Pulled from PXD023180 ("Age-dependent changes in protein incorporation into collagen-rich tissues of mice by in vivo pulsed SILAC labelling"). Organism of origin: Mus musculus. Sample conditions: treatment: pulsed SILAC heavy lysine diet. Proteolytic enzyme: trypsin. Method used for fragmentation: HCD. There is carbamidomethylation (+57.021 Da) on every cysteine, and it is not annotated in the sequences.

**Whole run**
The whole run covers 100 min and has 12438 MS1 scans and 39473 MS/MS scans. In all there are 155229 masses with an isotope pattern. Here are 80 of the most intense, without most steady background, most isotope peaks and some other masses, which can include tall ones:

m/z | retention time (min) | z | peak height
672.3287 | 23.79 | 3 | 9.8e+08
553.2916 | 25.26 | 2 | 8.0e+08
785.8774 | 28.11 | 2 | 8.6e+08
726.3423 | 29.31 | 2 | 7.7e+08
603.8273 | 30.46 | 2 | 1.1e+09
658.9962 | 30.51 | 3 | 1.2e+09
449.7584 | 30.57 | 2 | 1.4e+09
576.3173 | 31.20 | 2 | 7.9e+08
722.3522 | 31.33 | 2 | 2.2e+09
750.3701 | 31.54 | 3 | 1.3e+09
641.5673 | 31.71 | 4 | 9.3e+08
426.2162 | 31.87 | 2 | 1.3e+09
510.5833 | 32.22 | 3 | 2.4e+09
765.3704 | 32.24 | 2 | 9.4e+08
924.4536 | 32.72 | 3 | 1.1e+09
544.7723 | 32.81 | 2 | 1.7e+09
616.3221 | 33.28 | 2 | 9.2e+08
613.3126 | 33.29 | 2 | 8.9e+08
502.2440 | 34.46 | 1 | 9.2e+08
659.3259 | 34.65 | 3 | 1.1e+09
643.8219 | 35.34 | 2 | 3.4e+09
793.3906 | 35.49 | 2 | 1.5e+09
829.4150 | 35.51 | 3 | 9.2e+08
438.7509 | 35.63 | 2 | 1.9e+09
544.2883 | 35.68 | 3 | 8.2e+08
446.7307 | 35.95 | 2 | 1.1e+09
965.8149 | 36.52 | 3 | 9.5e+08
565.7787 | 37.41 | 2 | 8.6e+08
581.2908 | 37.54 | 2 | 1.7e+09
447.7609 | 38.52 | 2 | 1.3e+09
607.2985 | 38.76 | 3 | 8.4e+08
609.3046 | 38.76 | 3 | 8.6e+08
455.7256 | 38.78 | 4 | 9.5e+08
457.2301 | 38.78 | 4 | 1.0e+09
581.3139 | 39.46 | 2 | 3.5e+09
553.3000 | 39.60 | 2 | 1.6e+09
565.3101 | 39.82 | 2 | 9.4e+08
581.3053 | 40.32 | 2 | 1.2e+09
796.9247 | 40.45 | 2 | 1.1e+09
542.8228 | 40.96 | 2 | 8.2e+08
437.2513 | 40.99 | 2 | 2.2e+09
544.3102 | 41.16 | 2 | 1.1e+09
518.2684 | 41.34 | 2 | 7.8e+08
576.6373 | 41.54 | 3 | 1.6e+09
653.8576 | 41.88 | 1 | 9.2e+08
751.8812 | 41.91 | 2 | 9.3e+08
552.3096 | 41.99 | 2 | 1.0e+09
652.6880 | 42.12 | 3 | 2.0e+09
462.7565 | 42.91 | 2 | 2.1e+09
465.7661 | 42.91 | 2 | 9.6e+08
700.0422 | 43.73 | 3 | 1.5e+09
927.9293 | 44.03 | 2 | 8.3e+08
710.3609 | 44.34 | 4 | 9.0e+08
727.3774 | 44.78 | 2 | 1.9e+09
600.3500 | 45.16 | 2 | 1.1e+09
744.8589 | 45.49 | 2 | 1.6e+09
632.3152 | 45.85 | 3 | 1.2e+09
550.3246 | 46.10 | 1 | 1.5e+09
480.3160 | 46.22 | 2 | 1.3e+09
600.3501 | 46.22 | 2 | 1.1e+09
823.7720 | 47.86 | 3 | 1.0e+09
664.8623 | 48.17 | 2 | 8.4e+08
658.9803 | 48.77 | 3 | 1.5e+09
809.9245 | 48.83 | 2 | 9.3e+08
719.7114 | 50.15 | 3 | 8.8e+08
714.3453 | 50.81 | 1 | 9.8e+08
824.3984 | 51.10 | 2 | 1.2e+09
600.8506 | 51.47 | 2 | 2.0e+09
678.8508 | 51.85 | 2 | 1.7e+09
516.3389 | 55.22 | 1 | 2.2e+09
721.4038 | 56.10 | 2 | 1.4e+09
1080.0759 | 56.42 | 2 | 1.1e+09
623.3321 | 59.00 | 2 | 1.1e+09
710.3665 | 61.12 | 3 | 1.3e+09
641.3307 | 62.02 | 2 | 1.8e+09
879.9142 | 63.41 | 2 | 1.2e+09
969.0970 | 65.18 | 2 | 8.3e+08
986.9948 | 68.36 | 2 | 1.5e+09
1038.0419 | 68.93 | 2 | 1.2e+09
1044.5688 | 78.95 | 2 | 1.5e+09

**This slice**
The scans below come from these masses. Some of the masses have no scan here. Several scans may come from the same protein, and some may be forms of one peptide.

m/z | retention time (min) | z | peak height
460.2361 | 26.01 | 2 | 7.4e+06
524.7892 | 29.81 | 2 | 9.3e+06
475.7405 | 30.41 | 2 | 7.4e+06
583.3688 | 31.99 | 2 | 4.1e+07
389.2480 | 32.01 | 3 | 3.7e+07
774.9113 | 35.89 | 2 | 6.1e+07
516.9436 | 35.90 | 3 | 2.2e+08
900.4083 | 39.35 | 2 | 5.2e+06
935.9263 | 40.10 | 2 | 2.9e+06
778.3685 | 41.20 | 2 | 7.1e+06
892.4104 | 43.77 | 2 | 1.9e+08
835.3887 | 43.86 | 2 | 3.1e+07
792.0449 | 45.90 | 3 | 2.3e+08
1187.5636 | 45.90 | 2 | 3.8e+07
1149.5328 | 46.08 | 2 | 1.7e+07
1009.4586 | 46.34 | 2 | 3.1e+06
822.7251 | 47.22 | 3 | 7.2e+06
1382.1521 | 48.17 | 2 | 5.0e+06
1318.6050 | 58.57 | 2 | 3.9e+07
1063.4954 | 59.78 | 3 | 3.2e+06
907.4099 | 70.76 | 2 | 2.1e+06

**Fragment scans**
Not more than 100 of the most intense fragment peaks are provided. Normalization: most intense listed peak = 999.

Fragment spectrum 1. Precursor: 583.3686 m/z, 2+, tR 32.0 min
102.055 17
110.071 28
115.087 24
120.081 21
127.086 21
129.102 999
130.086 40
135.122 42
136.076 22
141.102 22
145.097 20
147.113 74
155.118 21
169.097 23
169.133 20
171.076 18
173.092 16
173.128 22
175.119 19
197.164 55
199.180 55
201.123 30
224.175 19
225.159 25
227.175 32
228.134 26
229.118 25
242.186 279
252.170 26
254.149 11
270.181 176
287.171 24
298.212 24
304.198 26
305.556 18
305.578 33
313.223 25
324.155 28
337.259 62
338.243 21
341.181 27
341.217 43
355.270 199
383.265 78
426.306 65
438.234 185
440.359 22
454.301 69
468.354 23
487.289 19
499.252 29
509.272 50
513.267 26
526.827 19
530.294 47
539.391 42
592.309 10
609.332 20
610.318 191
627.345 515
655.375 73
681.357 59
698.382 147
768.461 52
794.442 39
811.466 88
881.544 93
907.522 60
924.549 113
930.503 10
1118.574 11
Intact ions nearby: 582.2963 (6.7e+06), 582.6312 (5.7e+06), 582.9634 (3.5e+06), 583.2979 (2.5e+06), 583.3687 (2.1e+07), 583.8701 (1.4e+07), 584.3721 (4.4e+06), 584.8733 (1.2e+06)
Top hit: IKIIAPPER(+0.98)K (0.90)
Labelled peaks:
y1-H2O	129.102
y5	627.345
b2	242.186
b3	355.270
y5-NH3	610.318
y6	698.382
y8	924.549
y7	811.466
y1	147.113
internal-KIIA	426.306
b3-H2O	337.259
y8-NH3	907.522
y6-NH3	681.357
internal-II-CO	199.180
y4	530.294
b5	539.391
y1-NH3	130.086
y7-NH3	794.442
internal-II	227.175
internal-PPE	324.155
y6-NH3++	341.181
y4-NH3	513.267
y2	304.198
b2-NH3	225.159
y2-NH3	287.171
internal-IIA	298.212
b4	468.354
internal-AP	169.097
a4	440.359
internal-AP-CO	141.102
b3-NH3	338.243
y5-H2O	609.332
y9++	526.827
b2-H2O	224.175
imm. E	102.055

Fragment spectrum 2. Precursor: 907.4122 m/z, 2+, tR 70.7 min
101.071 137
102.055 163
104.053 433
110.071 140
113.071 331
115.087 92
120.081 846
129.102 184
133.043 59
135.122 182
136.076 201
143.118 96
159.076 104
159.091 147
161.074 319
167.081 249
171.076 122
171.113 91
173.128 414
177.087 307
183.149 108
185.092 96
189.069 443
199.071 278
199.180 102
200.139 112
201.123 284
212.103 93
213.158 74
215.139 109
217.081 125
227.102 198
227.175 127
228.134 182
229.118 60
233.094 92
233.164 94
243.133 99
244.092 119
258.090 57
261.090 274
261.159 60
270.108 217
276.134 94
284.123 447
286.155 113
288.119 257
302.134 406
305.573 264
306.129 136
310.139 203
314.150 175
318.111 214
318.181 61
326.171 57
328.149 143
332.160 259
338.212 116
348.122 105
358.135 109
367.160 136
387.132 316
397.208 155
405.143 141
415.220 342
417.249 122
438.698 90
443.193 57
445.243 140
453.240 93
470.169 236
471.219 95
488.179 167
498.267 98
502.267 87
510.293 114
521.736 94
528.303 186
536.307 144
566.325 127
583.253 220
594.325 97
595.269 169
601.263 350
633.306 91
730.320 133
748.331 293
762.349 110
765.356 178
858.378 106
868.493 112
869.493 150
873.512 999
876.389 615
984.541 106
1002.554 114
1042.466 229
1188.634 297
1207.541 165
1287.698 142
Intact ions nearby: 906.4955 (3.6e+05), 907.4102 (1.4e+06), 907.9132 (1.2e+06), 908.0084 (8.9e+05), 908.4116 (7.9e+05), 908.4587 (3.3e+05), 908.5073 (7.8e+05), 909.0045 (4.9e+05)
Top hit: CPETLFQPSFIGMESA (0.99)
Labelled peaks:
imm. F	120.081
b7	876.389
imm. M	104.053
b5	601.263
b3	387.132
y2	177.087
b6	748.331
internal-PSF	332.160
y3-H2O	288.119
b4-H2O	470.169
b9-H2O	1042.466
b5-H2O	583.253
internal-GME	318.111
internal-PET-H2O	310.139
internal-PSF-H2O	314.150
b4	488.179
b10	1207.541
imm. E	102.055
internal-PET	328.149
internal-GMES	405.143
internal-PSFI	445.243
imm. Q	101.071
y3	306.129
b6-H2O	730.320
b7-H2O	858.378
internal-MES	348.122
y2-H2O	159.076
internal-PSFIGM	633.306
internal-PSFIG	502.267
internal-FIG	318.181
a1	133.043
b2	258.090

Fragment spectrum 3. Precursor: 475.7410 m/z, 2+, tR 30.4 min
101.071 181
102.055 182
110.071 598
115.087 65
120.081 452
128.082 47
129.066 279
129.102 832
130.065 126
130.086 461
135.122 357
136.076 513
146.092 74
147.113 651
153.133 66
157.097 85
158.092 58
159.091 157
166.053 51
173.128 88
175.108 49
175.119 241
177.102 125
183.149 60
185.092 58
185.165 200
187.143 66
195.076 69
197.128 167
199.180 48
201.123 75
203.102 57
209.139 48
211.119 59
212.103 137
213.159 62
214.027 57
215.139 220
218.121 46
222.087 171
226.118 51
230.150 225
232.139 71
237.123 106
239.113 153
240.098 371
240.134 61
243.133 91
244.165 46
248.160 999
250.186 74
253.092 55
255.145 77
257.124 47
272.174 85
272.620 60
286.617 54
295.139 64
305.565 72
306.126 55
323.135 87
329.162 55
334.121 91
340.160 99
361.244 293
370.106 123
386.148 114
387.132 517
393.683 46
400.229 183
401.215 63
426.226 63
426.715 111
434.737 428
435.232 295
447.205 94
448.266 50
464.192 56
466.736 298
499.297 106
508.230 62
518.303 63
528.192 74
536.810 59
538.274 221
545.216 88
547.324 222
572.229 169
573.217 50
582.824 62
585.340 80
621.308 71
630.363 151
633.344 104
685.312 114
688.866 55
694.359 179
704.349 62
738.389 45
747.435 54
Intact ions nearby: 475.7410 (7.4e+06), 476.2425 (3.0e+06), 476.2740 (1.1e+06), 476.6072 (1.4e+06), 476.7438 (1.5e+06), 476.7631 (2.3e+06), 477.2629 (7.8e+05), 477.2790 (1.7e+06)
Top hit: QQM(+15.99)WITK (0.99)
Labelled peaks:
y2	248.160
y1-H2O	129.102
y1	147.113
b3-NH3	387.132
y1-NH3	130.086
b2-NH3	240.098
precursor-H2O++	466.736
y3	361.244
y2-H2O	230.150
y4	547.324
a1	101.071
y5	694.359
b4-H2O	572.229
imm. W	159.091
b2-H2O	239.113
y5-CH4SO	630.363
b3-H2O	386.148
b5-H2O	685.312
b3-CH4SO	340.160
internal-M(+15.99)WI	447.205
internal-WIT	401.215
b4-NH3	573.217
b2	257.124

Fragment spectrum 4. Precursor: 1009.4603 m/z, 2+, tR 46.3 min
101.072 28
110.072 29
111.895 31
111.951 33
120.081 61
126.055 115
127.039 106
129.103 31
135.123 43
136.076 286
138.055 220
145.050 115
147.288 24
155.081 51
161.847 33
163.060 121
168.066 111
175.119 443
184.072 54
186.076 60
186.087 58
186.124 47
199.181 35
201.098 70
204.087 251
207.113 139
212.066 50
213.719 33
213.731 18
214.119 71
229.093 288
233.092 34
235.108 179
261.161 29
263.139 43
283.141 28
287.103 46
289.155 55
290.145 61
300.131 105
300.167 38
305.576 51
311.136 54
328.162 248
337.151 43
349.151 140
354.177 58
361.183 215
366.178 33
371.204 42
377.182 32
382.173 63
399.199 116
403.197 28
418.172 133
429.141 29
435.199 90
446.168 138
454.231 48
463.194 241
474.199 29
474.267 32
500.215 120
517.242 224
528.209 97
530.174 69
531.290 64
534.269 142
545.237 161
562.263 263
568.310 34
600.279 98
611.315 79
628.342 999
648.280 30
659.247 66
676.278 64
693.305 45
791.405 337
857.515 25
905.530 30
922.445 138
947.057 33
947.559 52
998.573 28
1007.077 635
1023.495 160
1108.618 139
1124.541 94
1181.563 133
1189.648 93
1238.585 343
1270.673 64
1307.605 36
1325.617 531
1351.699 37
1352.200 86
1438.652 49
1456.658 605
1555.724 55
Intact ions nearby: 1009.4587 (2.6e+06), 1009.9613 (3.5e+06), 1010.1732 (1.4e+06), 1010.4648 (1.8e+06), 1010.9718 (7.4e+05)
Top hit: YANNVMSGGTTMYPGIADR (0.99)
Labelled peaks:
y6	628.342
y14	1456.658
y13	1325.617
y1	175.119
y12	1238.585
y7	791.405
internal-NN	229.093
imm. Y	136.076
b5	562.263
internal-NNV	328.162
b4	463.194
y3	361.183
b2	235.108
b5-NH3	545.237
y9	1023.495
a5	534.269
b3	349.151
a2	207.113
b4-NH3	446.168
y8	922.445
y11	1181.563
internal-ANNV	399.199
internal-ANN	300.131
y10	1124.541
a4	435.199
y6-NH3	611.315
internal-NV	214.119
internal-NN-CO	201.098
y5	531.290
b6-NH3	676.278
y2	290.145
internal-AN	186.087
y15	1555.724
internal-PG	155.081
y14-H2O	1438.652
internal-PGIAD	454.231
internal-NV-CO	186.124
b6	693.305
y13-H2O	1307.605
y4	474.267

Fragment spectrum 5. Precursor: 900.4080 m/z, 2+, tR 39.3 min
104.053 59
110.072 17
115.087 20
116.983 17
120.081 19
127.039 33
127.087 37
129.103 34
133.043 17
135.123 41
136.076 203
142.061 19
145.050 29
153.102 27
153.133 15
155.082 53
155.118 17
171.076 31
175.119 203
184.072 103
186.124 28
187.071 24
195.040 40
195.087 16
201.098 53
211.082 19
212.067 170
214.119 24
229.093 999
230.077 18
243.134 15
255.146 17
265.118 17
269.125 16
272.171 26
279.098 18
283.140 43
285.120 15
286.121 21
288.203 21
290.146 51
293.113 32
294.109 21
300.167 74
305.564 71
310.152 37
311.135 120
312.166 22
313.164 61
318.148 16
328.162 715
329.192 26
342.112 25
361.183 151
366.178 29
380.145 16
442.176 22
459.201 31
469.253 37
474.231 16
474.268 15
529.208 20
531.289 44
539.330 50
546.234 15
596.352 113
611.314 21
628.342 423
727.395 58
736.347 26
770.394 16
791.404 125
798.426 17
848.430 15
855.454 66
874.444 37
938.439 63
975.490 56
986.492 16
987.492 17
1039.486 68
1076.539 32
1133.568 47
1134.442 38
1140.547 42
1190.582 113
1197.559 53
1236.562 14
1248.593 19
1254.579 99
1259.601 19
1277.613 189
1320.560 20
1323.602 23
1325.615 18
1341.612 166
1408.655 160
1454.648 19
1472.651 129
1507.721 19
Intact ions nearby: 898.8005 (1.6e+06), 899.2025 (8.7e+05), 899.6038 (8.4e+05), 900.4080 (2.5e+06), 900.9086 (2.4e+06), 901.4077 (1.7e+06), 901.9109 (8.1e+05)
Relative to scan 4, the neutral mass is about 218.10 Da lighter. Recurring here: that scan's y1, y2, y3, y4, y5, y6 and y7.
Top hit: NNVMSGGTTM(+15.99)YPGIADR (0.99)
Labelled peaks:
b2	229.093
b3	328.162
y6	628.342
y1	175.119
imm. Y	136.076
y13-CH4SO	1277.613
b2-NH3	212.067
y13	1341.612
y14-CH4SO	1408.655
y3	361.183
y14	1472.651
y7	791.404
b3-NH3	311.135
y12-CH4SO	1190.582
y12	1254.579
a3	300.167
y9	1039.486
y8	938.439
imm. M	104.053
y9-CH4SO	975.490
internal-PG	155.082
y11	1197.559
a2	201.098
y2	290.146
y5	531.289
y8-CH4SO	874.444
internal-PG-CO	127.087
b3-H2O	310.152
y10-CH4SO	1076.539
b4	459.201
internal-NV-CO	186.124
internal-AD	187.071
internal-NV	214.119
y13-H2O	1323.602
b4-NH3	442.176
y6-NH3	611.314
b5-NH3	529.208
y15-CH4SO	1507.721
y14-H2O	1454.648
b2-H2O	211.082
internal-VMS	318.148
y4	474.268
b5	546.234
y12-H2O	1236.562

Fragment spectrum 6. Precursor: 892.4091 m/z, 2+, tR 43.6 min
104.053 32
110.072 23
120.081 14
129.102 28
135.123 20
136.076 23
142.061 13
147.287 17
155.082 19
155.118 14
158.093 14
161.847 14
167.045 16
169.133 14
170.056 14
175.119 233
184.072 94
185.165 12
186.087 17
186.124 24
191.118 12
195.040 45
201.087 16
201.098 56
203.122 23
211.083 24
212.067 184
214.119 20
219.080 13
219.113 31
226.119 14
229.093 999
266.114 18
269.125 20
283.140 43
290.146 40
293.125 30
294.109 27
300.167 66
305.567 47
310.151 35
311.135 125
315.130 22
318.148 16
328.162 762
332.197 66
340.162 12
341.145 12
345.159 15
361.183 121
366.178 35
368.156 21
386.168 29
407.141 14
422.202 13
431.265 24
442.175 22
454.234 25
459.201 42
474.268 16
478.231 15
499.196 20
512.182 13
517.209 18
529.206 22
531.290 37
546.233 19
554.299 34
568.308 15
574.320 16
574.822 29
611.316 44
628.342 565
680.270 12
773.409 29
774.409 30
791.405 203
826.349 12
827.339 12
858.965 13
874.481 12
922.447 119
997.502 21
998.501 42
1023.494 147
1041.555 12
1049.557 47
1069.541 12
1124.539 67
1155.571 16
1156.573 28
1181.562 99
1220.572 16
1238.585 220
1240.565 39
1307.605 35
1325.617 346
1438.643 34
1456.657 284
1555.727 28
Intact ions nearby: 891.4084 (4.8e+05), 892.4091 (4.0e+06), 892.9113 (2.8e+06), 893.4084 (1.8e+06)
Relative to scan 5, the neutral mass is about 16.00 Da lighter. Recurring here: that scan's b5, y1, y2, y3, y4, y5, y6 and y7. Shifted by that mass: scan 5's y8 to 922.447, y9 to 1023.494, y11 to 1181.562, y12 to 1238.585, y13 to 1325.617.
Top hit: NNVMSGGTTMYPGIADR (0.99)
Labelled peaks:
b2	229.093
b3	328.162
y6	628.342
y13	1325.617
y14	1456.657
y1	175.119
y12	1238.585
y7	791.405
b2-NH3	212.067
y9	1023.494
b3-NH3	311.135
y3	361.183
y8	922.447
y11	1181.562
y10	1124.539
a3	300.167
a2	201.098
y6-NH3	611.316
b4	459.201
y2	290.146
y5	531.290
b3-H2O	310.151
y13-H2O	1307.605
y14-H2O	1438.643
imm. M	104.053
y15	1555.727
internal-NV-CO	186.124
b2-H2O	211.083
imm. Y	136.076
b5-NH3	529.206
b4-NH3	442.175
internal-NV	214.119
internal-PG	155.082
b5	546.233
y4	474.268
y12-H2O	1220.572
internal-VMS	318.148
internal-NVM	345.159
y1-NH3	158.093
internal-MS	219.080

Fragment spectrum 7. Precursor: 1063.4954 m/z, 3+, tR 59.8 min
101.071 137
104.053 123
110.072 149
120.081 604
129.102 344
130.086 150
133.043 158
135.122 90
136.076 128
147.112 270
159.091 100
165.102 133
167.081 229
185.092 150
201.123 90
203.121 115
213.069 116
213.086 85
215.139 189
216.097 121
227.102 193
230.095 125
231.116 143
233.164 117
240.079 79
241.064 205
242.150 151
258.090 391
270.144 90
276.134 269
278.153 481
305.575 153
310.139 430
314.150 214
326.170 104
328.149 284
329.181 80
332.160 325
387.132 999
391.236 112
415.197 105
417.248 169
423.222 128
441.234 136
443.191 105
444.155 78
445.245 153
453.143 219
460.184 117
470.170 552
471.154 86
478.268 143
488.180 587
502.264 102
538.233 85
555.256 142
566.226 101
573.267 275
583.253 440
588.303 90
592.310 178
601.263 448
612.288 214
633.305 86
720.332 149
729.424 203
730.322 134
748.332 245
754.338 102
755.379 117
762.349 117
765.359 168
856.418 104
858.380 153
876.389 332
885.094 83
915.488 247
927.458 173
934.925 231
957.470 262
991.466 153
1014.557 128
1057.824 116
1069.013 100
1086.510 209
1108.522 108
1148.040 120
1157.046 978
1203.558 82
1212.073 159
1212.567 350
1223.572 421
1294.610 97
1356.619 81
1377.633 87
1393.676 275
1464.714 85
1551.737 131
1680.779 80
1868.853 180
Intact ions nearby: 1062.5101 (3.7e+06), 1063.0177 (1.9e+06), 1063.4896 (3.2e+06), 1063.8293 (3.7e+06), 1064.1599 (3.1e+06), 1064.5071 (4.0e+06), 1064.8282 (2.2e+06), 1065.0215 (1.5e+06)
Relative to scan 2, this peptide measures about 1374.65 Da heavier. The peaks in common include scan 2's b2, b3, b4, b5, b6 and b7. Shifted by that mass: that scan's y2 to 1551.737 (y14 here), y3 to 1680.779 (y15 here).
Top hit: CPETLFQPSFIGMESAGIHETTYNSIMK (0.99)
Labelled peaks:
b3	387.132
y21++	1157.046
imm. F	120.081
b4	488.180
b4-H2O	470.170
y2	278.153
b5	601.263
b5-H2O	583.253
internal-PET-H2O	310.139
y10	1223.572
b2	258.090
y22-NH3++	1212.567
y1-H2O	129.102
b7	876.389
internal-PSF	332.160
internal-PET	328.149
a5	573.267
y12	1393.676
y1	147.112
internal-FQ	276.134
y8	957.470
b6	748.332
y17++	934.925
internal-PS-H2O	167.081
internal-PSF-H2O	314.150
y10++	612.288
y9	1086.510
internal-PE	227.102
internal-TL	215.139
y17	1868.853
y5	592.310
y22-H2O++	1212.073
a1	133.043
internal-PSFI	445.245
b7-H2O	858.380
y18++	991.466
internal-AGI	242.150
y1-NH3	130.086
internal-PS	185.092
a6	720.332
imm. H	110.072
y4	478.268
imm. Q	101.071
internal-PETL	441.234
b6-H2O	730.322
y14	1551.737
imm. Y	136.076
a2	230.095
imm. M	104.053
internal-SAG	216.097
y21-H2O++	1148.040
a4	460.184
y6	755.379
precursor-NH3+++	1057.824
y3	391.236
y20++	1108.522
y7	856.418
internal-PSFIG	502.264
y23++	1294.610
internal-SI	201.123
internal-PETLF	588.303
internal-PSFIGM	633.305
y13	1464.714
y15	1680.779
internal-SAGI	329.181
b2-H2O	240.079

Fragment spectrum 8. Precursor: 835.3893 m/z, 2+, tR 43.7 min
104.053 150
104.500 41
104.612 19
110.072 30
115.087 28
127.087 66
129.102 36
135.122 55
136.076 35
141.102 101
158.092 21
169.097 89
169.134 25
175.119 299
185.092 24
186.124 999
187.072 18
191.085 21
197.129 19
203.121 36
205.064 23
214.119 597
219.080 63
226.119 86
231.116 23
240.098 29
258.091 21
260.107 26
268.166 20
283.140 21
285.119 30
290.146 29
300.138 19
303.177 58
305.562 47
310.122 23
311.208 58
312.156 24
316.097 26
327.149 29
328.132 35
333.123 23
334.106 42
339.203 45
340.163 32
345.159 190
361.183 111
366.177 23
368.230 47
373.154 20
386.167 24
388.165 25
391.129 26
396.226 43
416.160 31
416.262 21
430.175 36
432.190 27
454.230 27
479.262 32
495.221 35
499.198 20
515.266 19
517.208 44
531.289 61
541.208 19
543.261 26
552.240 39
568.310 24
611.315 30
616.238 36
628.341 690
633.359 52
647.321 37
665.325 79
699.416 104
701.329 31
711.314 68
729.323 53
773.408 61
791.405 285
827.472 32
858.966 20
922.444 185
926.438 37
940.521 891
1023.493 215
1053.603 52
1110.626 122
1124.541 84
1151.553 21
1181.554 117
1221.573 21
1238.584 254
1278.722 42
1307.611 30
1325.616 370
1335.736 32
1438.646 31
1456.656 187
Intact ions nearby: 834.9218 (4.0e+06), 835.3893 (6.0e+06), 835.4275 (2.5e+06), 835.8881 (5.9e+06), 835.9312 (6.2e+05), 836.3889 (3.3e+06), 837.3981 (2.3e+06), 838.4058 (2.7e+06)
Compared with scan 6, the neutral mass is about 114.04 Da lighter. Recurring here: scan 6's y7, y8, y9, y10, y11, y12, y13 and y14. Shifted by that mass: scan 6's b3 to 214.119 (b2 here), b4 to 345.159 (b3 here), b5 to 432.190 (b4 here).
Top hit: NVMSGGTTMYPGIADR (0.99)
Labelled peaks:
a2	186.124
y6	628.341
b2	214.119
y13	1325.616
y1	175.119
y7	791.405
y12	1238.584
y9	1023.493
b3	345.159
y14	1456.656
y8	922.444
imm. M	104.053
y11	1181.554
y3	361.183
y10	1124.541
internal-MS	219.080
y5	531.289
internal-PGIA	339.203
internal-VM-CO	203.121
b3-NH3	328.132
imm. Y	136.076
y14-H2O	1438.646
y13-H2O	1307.611
y6-NH3	611.315
b3-H2O	327.149
y2	290.146
internal-PGIAD	454.230
b4	432.190
internal-VM	231.116
internal-MSGG	333.123
internal-MS-CO	191.085
y1-NH3	158.092
internal-PGI	268.166
internal-AD	187.072

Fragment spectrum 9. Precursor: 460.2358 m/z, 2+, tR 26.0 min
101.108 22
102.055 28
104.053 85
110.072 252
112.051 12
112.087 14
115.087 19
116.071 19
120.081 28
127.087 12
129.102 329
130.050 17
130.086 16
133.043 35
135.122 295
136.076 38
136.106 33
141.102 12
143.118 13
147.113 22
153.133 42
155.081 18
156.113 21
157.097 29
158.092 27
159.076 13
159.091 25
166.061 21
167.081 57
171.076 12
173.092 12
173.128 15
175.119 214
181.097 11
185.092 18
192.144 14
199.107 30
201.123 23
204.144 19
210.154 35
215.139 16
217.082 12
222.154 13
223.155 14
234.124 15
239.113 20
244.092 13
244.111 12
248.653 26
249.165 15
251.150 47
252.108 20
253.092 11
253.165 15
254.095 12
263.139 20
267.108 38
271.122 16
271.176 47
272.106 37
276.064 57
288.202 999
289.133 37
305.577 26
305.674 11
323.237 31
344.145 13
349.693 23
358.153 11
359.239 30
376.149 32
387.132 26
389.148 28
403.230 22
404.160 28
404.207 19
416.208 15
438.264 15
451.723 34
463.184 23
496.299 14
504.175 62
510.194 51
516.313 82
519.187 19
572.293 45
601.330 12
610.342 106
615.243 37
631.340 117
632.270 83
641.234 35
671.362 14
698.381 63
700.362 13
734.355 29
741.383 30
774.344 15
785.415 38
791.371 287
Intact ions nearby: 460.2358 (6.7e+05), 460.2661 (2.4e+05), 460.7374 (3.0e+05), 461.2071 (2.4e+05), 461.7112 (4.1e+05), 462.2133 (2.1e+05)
Top hit: KCDIDIR (0.99)
Labelled peaks:
y2	288.202
y6	791.371
y1	175.119
y5	631.340
b5	632.270
y4	516.313
internal-CDID	504.175
internal-CD	276.064
y2-NH3	271.176
b5-NH3	615.243
b2	289.133
b2-NH3	272.106
imm. C(cam)	133.043
precursor-NH3++	451.723
b3	404.160
internal-CDI	389.148
y1-NH3	158.092
b3-NH3	387.132
y3	403.230
a1	101.108
b2-H2O	271.122
y6-NH3	774.344
imm. R-NH3	112.087
internal-DID	344.145

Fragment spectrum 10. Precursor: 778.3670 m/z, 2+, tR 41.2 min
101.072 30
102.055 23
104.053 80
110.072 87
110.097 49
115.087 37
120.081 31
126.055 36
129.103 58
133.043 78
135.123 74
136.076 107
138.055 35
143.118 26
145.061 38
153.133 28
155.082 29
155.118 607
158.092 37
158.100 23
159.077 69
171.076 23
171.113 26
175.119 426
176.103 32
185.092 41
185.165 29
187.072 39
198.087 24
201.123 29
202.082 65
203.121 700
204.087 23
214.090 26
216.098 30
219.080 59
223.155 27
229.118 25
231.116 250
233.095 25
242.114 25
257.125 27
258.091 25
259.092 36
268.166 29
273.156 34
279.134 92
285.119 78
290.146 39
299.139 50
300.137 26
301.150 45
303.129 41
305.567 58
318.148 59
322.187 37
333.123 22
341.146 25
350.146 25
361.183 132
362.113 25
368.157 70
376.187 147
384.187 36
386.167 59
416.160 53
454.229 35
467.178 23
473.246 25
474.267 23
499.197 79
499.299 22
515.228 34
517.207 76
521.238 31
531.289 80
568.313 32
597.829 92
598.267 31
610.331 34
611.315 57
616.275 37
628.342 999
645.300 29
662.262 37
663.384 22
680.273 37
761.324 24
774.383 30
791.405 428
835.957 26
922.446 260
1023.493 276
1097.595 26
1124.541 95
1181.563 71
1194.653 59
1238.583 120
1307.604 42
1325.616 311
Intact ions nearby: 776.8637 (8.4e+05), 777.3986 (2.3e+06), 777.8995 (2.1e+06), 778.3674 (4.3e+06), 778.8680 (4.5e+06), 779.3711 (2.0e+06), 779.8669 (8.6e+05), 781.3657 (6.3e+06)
Against scan 8, the neutral mass is about 114.04 Da lighter. The peaks in common include that scan's y6, y7, y8, y9, y10, y11, y12 and y13. Shifted by that mass: scan 8's b3 to 231.116 (b2 here), b4 to 318.148 (b3 here).
Top hit: VMSGGTTMYPGIADR (0.99)
Labelled peaks:
y6	628.342
a2	203.121
y7	791.405
y1	175.119
y13	1325.616
y9	1023.493
y8	922.446
b2	231.116
y3	361.183
y12	1238.583
imm. Y	136.076
y10	1124.541
y5	531.289
imm. M	104.053
y11	1181.563
internal-GT	159.077
internal-SGG	202.082
b3	318.148
internal-MS	219.080
y6-NH3	611.315
y13-H2O	1307.604
internal-SGGT	303.129
y2	290.146
internal-AD	187.072
internal-SG	145.061
b7-H2O	616.275
y1-NH3	158.092
internal-PGIAD	454.229
b6-H2O	515.228
y6-H2O	610.331
y7-NH3	774.383
internal-GGT	216.098
internal-PGI	268.166
internal-PG	155.082
internal-GI-CO	143.118
b3-H2O	300.137
internal-GI	171.113
internal-TM	233.095
internal-GGT-H2O	198.087
y4	474.267
internal-MSGG	333.123

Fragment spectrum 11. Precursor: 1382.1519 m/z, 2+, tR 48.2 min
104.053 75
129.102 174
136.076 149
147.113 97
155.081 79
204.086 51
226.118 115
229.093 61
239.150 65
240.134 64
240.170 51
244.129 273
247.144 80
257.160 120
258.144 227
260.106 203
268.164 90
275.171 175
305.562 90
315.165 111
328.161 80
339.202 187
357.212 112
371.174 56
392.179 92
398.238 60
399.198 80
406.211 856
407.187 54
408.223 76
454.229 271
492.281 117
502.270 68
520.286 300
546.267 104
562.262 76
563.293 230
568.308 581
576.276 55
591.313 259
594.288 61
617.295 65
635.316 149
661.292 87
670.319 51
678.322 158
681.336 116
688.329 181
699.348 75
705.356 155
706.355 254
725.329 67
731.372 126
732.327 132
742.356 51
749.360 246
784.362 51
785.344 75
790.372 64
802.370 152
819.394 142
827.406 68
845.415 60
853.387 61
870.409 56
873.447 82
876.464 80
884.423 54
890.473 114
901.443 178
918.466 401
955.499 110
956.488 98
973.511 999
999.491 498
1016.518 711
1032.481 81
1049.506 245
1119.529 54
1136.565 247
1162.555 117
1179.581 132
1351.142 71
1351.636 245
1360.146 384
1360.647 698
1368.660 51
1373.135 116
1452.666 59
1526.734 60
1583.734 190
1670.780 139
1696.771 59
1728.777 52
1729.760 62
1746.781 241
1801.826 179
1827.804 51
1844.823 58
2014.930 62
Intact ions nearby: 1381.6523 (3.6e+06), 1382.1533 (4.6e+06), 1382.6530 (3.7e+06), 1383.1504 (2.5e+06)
Top hit: KDLYANNVMSGGTTMYPGIADRMQ(+0.98)K isolated at M+1 (0.90)
Labelled peaks:
y9	1016.518
y9-NH3	999.491
b8	918.466
b2	244.129
internal-PGIAD	454.229
b5	591.313
b6 M+1	706.355
y6	749.360
b9	1049.506
b13	1351.636
b16	1746.781
y4	563.293
y2-H2O	258.144
b3-H2O	339.202
b6-NH3	688.329
b8-NH3	901.443
y1-H2O	129.102
y5	678.322
b6	705.356
b7-NH3	802.370
imm. Y	136.076
b7	819.394
y10	1179.581
y6-NH3	732.327
y10-NH3	1162.555
precursor-NH3++	1373.135
b2-H2O	226.118
a8	890.473
b3	357.212
y4-NH3	546.267
y1	147.113
internal-DLY	392.179
internal-PGI	268.164
y5-NH3	661.292
b9-NH3	1032.481
internal-NNV	328.161
internal-ANNV	399.198
internal-PG	155.081
imm. M	104.053
b4-H2O	502.270
b16-NH3	1729.760
internal-NN	229.093
y7-NH3	845.415
b14	1452.666
y16-NH3	1696.771
y17	1844.823
b16-H2O	1728.777
y17-NH3	1827.804

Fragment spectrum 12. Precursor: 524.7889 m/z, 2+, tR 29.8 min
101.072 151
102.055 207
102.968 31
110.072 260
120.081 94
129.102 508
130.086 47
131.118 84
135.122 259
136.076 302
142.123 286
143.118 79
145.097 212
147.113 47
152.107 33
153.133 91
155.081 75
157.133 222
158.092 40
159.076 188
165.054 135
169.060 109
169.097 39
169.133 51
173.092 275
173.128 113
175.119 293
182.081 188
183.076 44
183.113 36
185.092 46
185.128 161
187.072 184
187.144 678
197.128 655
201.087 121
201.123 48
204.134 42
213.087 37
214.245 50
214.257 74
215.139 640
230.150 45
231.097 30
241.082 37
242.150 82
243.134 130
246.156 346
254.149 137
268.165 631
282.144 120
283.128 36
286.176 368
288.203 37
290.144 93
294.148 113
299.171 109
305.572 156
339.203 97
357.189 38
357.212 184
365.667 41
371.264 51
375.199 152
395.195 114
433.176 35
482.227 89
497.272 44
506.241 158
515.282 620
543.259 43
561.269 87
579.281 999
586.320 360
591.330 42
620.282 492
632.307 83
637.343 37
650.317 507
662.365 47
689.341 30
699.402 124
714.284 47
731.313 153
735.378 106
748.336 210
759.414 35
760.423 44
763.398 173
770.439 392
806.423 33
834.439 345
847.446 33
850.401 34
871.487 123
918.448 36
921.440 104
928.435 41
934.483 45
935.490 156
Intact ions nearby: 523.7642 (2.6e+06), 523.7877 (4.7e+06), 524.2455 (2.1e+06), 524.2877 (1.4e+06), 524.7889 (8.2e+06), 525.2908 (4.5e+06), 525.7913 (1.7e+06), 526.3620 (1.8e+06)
Top hit: ITALAPSTM(+15.99)K (0.99)
Labelled peaks:
y5	579.281
a2	187.144
b2-H2O	197.128
b2	215.139
b3-H2O	268.165
y5-CH4SO	515.282
y1-H2O	129.102
y6	650.317
y8-CH4SO	770.439
b3	286.176
y6-CH4SO	586.320
y8	834.439
internal-TALA	357.212
y7	763.398
y9	935.490
y7-CH4SO	699.402
y9-CH4SO	871.487
y3	395.195
y2	294.148
y5++	290.144
y4	482.227
y5-H2O	561.269
y6-H2O	632.307
y1	147.113
y1-NH3	130.086
y2-CH4SO	230.150
internal-PSTM(+15.99)	433.176

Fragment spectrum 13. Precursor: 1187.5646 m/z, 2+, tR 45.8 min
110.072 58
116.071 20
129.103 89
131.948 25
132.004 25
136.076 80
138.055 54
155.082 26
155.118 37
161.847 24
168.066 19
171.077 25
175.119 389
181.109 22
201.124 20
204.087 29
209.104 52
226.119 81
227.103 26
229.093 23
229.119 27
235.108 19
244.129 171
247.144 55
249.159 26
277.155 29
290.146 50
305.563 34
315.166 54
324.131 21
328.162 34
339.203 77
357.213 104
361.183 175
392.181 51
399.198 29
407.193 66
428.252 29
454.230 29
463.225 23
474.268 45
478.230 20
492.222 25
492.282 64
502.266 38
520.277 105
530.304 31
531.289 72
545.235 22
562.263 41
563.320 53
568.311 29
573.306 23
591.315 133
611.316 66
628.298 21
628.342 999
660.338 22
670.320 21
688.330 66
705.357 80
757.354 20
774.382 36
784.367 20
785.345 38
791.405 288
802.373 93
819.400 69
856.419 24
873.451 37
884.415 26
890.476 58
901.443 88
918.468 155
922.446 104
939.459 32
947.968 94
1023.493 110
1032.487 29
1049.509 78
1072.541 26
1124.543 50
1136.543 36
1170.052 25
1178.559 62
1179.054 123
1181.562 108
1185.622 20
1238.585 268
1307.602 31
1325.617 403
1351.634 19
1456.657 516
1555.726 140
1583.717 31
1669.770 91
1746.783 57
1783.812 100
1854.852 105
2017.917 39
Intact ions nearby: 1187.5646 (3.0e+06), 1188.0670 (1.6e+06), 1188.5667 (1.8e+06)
Compared with scan 4, the neutral mass is about 356.21 Da heavier. Recurring here: that scan's y8, y9, y10, y11, y12, y13, y14 and y15. Moved by the same mass: scan 4's b2 to 591.315 (b5 here), b3 to 705.357 (b6 here), b4 to 819.400 (b7 here), b5 to 918.468 (b8 here), b6 to 1049.509 (b9 here).
Top hit: KDLYANNVMSGGTTMYPGIADR (0.99)
Labelled peaks:
y6	628.342
y14	1456.657
y13	1325.617
y1	175.119
y7	791.405
y12	1238.585
y3	361.183
b2	244.129
b8	918.468
y15	1555.726
b5	591.315
precursor-NH3++	1179.054
y9	1023.493
y11	1181.562
y18	1854.852
b4	520.277
y8	922.446
b3	357.213
y17	1783.812
b7-NH3	802.373
y16	1669.770
b8-NH3	901.443
b2-H2O	226.119
b6	705.357
imm. Y	136.076
b9	1049.509
b3-H2O	339.203
y5	531.289
b7	819.400
b6-NH3	688.330
y6-NH3	611.316
a4	492.282
precursor-H2O++	1178.559
a8	890.476
b16	1746.783
a5	563.320
internal-DLY	392.181
y2	290.146
y10	1124.543
y4	474.268
y19	2017.917
b4-H2O	502.266
y7-NH3	774.382
b10	1136.543
internal-NNV	328.162
b15	1583.717
y13-H2O	1307.602
b9-NH3	1032.487
internal-LY	277.155
internal-PGIAD	454.230
internal-ANNV	399.198
internal-DL	229.119
internal-LY-CO	249.159
internal-PG	155.082
b2-NH3	227.103
internal-NN	229.093
b5-H2O	573.306
internal-DL-CO	201.124
internal-YA	235.108
b13	1351.634

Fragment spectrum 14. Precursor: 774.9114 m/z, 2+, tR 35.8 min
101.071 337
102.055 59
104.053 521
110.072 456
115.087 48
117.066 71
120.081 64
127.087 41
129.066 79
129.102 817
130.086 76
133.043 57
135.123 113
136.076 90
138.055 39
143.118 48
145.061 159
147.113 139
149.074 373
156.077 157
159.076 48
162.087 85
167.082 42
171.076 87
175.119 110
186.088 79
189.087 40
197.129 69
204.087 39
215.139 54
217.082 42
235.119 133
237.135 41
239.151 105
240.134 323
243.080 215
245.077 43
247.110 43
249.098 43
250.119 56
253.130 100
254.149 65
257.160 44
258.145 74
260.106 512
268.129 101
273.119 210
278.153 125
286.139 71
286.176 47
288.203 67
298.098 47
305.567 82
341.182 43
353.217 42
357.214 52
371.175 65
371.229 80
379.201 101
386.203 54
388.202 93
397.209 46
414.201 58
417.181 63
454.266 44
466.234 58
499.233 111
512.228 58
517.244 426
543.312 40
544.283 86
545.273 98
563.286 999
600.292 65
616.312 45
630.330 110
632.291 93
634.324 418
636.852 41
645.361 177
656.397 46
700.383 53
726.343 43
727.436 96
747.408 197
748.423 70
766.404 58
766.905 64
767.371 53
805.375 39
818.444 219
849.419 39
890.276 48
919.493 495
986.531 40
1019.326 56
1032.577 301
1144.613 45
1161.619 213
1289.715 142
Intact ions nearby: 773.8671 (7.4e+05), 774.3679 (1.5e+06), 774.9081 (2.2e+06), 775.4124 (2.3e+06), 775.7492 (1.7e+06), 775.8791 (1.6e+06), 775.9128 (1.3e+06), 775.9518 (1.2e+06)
Top hit: MQKEITALAPSTMK (0.99)
Labelled peaks:
y5	563.286
y1-H2O	129.102
imm. M	104.053
b2	260.106
y9	919.493
b4	517.244
y6	634.324
imm. Q	101.071
internal-KE-H2O	240.134
y10	1032.577
y8	818.444
b2-NH3	243.080
y11	1161.619
y7	747.408
y12++	645.361
y12	1289.715
y1	147.113
y2	278.153
b4-H2O	499.233
b5	630.330
y3	379.201
internal-PST-H2O	268.129
y5-H2O	545.273
b3	388.202
internal-ST-H2O	171.076
internal-KEI	371.229
y1-NH3	130.086
internal-KE	258.145
internal-PST	286.139
internal-IT-H2O	197.129
b3-NH3	371.175
precursor-NH3++ M+1	766.905
internal-PSTM	417.181
imm. E	102.055
y4	466.234
precursor-NH3++	766.404
internal-QKE	386.203
internal-IT	215.139
y13-H2O++	700.383
internal-TALA	357.214
internal-ITA	286.176
y6-H2O	616.312
internal-QK	257.160
internal-ALAP	353.217
y12-NH3++	636.852
b9	986.531
internal-ST	189.087

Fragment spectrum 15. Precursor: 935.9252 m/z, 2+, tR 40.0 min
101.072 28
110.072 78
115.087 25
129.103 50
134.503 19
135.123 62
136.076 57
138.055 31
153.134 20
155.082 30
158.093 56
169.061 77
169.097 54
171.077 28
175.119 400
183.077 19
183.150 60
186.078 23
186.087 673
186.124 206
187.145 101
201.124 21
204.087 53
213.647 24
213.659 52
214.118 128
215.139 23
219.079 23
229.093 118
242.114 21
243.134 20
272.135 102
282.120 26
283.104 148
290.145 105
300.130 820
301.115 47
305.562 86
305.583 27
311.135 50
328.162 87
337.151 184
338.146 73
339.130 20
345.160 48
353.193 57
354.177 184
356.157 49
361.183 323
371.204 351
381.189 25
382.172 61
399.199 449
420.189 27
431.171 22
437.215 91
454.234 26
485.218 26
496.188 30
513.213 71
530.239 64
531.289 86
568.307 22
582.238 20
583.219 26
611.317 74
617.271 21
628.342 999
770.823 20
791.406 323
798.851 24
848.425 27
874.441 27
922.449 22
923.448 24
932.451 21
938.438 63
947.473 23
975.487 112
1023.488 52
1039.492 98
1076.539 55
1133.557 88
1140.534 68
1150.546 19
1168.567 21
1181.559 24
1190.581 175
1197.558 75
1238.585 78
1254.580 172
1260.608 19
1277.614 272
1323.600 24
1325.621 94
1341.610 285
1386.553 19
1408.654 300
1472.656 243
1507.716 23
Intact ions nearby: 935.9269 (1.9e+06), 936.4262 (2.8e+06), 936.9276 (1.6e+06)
Relative to scan 5, the neutral mass is about 71.03 Da heavier. Shared peaks include that scan's y6, y7, y8, y9, y11, y12, y13 and y14. Shifted by that mass: that scan's b2 to 300.130 (b3 here), b3 to 399.199 (b4 here), b4 to 530.239 (b5 here), b5 to 617.271 (b6 here).
Top hit: ANNVMSGGTTM(+15.99)YPGIADR (0.99)
Labelled peaks:
y6	628.342
b3	300.130
b2	186.087
b4	399.199
y1	175.119
a4	371.204
y7	791.406
y3	361.183
y14-CH4SO	1408.654
y13	1341.610
y13-CH4SO	1277.614
y14	1472.656
internal-NV-CO	186.124
y12-CH4SO	1190.581
y12	1254.580
b3-NH3	283.104
internal-NV	214.118
internal-NN	229.093
y9-CH4SO	975.487
y2	290.145
a3	272.135
y9	1039.492
y11-CH4SO	1133.557
internal-NNV	328.162
y5	531.289
b2-NH3	169.061
y11	1197.558
y6-NH3	611.317
b5-NH3	513.213
y10	1140.534
b5	530.239
y8	938.438
b4-NH3	382.172
imm. Y	136.076
a2	158.093
y10-CH4SO	1076.539
internal-NVM	345.160
internal-PG	155.082
y8-CH4SO	874.441
b3-H2O	282.120
b4-H2O	381.189
y13-H2O	1323.600
y15-CH4SO	1507.716
internal-MS	219.079
b6	617.271

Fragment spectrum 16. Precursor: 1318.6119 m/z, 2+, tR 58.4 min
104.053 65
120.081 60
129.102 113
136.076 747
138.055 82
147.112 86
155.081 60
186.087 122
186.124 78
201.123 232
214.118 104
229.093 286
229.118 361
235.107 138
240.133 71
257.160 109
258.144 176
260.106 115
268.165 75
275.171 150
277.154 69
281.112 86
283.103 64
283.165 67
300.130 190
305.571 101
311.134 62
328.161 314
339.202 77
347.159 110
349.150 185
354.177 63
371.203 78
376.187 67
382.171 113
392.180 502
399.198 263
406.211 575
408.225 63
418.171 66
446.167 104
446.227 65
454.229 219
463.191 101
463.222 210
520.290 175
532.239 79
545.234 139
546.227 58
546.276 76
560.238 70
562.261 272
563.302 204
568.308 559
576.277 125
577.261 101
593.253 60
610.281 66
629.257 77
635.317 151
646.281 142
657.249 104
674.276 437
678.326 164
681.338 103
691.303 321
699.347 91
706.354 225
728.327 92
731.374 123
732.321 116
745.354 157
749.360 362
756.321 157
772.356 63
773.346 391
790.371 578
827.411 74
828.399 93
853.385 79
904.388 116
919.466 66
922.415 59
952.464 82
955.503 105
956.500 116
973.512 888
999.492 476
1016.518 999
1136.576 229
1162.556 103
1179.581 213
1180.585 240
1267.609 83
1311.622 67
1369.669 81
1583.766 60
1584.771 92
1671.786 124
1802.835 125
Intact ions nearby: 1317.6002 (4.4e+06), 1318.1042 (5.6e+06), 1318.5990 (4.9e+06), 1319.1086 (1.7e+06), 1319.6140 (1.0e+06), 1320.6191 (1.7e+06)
Top hit: DLYANNVMSGGTTMYPGIADRMQ(+0.98)K isolated at M+2 (0.90)
Labelled peaks:
y9	1016.518
imm. Y	136.076
b7	790.371
b3	392.180
y9-NH3	999.492
b6-NH3	674.276
b7-NH3	773.346
y6	749.360
b2	229.118
b6	691.303
internal-NNV	328.161
internal-NN	229.093
internal-ANNV	399.198
y10 M+1	1180.585
a2	201.123
internal-PGIAD	454.229
y10	1179.581
b4	463.222
y4	563.302
internal-ANN	300.130
internal-YAN	349.150
y2-H2O	258.144
y5	678.326
internal-YA	235.107
internal-AN	186.087
b8-NH3	904.388
y1-H2O	129.102
internal-NV	214.118
y10-NH3	1162.556
b5	577.261
internal-YANN	463.191
y1	147.112
internal-NV-CO	186.124
internal-PGIA	339.202
internal-PGI	268.165
b5-NH3	560.238
internal-LY	277.154
y8	919.466
imm. M	104.053
b7-H2O	772.356
internal-PG	155.081

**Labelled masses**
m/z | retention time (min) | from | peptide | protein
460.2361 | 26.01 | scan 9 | KCDIDIR | Acta1 (or a close relative)
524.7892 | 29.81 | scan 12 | ITALAPSTM(+15.99)K | Acta1 (or a close relative)
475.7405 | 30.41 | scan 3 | QQM(+15.99)WITK | Acta1
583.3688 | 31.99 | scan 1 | IKIIAPPER(+0.98)K | Acta1 (or a close relative)
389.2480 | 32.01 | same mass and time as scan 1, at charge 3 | IKIIAPPER(+0.98)K | Acta1 (or a close relative)
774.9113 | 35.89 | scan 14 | MQKEITALAPSTMK | Acta1 (or a close relative)
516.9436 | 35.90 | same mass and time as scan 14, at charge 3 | MQKEITALAPSTMK | Acta1 (or a close relative)
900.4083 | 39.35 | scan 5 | NNVMSGGTTM(+15.99)YPGIADR | Acta1
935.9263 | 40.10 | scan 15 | ANNVMSGGTTM(+15.99)YPGIADR | Acta1
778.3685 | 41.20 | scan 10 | VMSGGTTMYPGIADR | Acta1
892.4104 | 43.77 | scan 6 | NNVMSGGTTMYPGIADR | Acta1
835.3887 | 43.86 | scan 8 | NVMSGGTTMYPGIADR | Acta1
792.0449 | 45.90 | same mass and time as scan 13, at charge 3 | KDLYANNVMSGGTTMYPGIADR | Acta1
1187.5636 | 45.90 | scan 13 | KDLYANNVMSGGTTMYPGIADR | Acta1
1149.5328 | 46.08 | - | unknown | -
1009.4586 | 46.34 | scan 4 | YANNVMSGGTTMYPGIADR | Acta1
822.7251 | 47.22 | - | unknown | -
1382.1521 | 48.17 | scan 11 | KDLYANNVMSGGTTMYPGIADRMQ(+0.98)K isolated at M+1 | Acta1
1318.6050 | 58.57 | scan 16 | DLYANNVMSGGTTMYPGIADRMQ(+0.98)K isolated at M+2 | Acta1
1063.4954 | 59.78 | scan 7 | CPETLFQPSFIGMESAGIHETTYNSIMK | Acta1 (or a close relative)
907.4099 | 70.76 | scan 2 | CPETLFQPSFIGMESA | Acta1 (or a close relative)

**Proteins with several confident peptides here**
- Scans 1, 2, 3, 4, 5, 6, 7, 8, 9, 10, 11, 12, 13, 14, 15 and 16: 15 peptides of Actin, alpha skeletal muscle (Acta1, P68134). These scans cover residues 259-338 and 355-361 of its 377 residues. 6 of the peptides could also come from a close relative.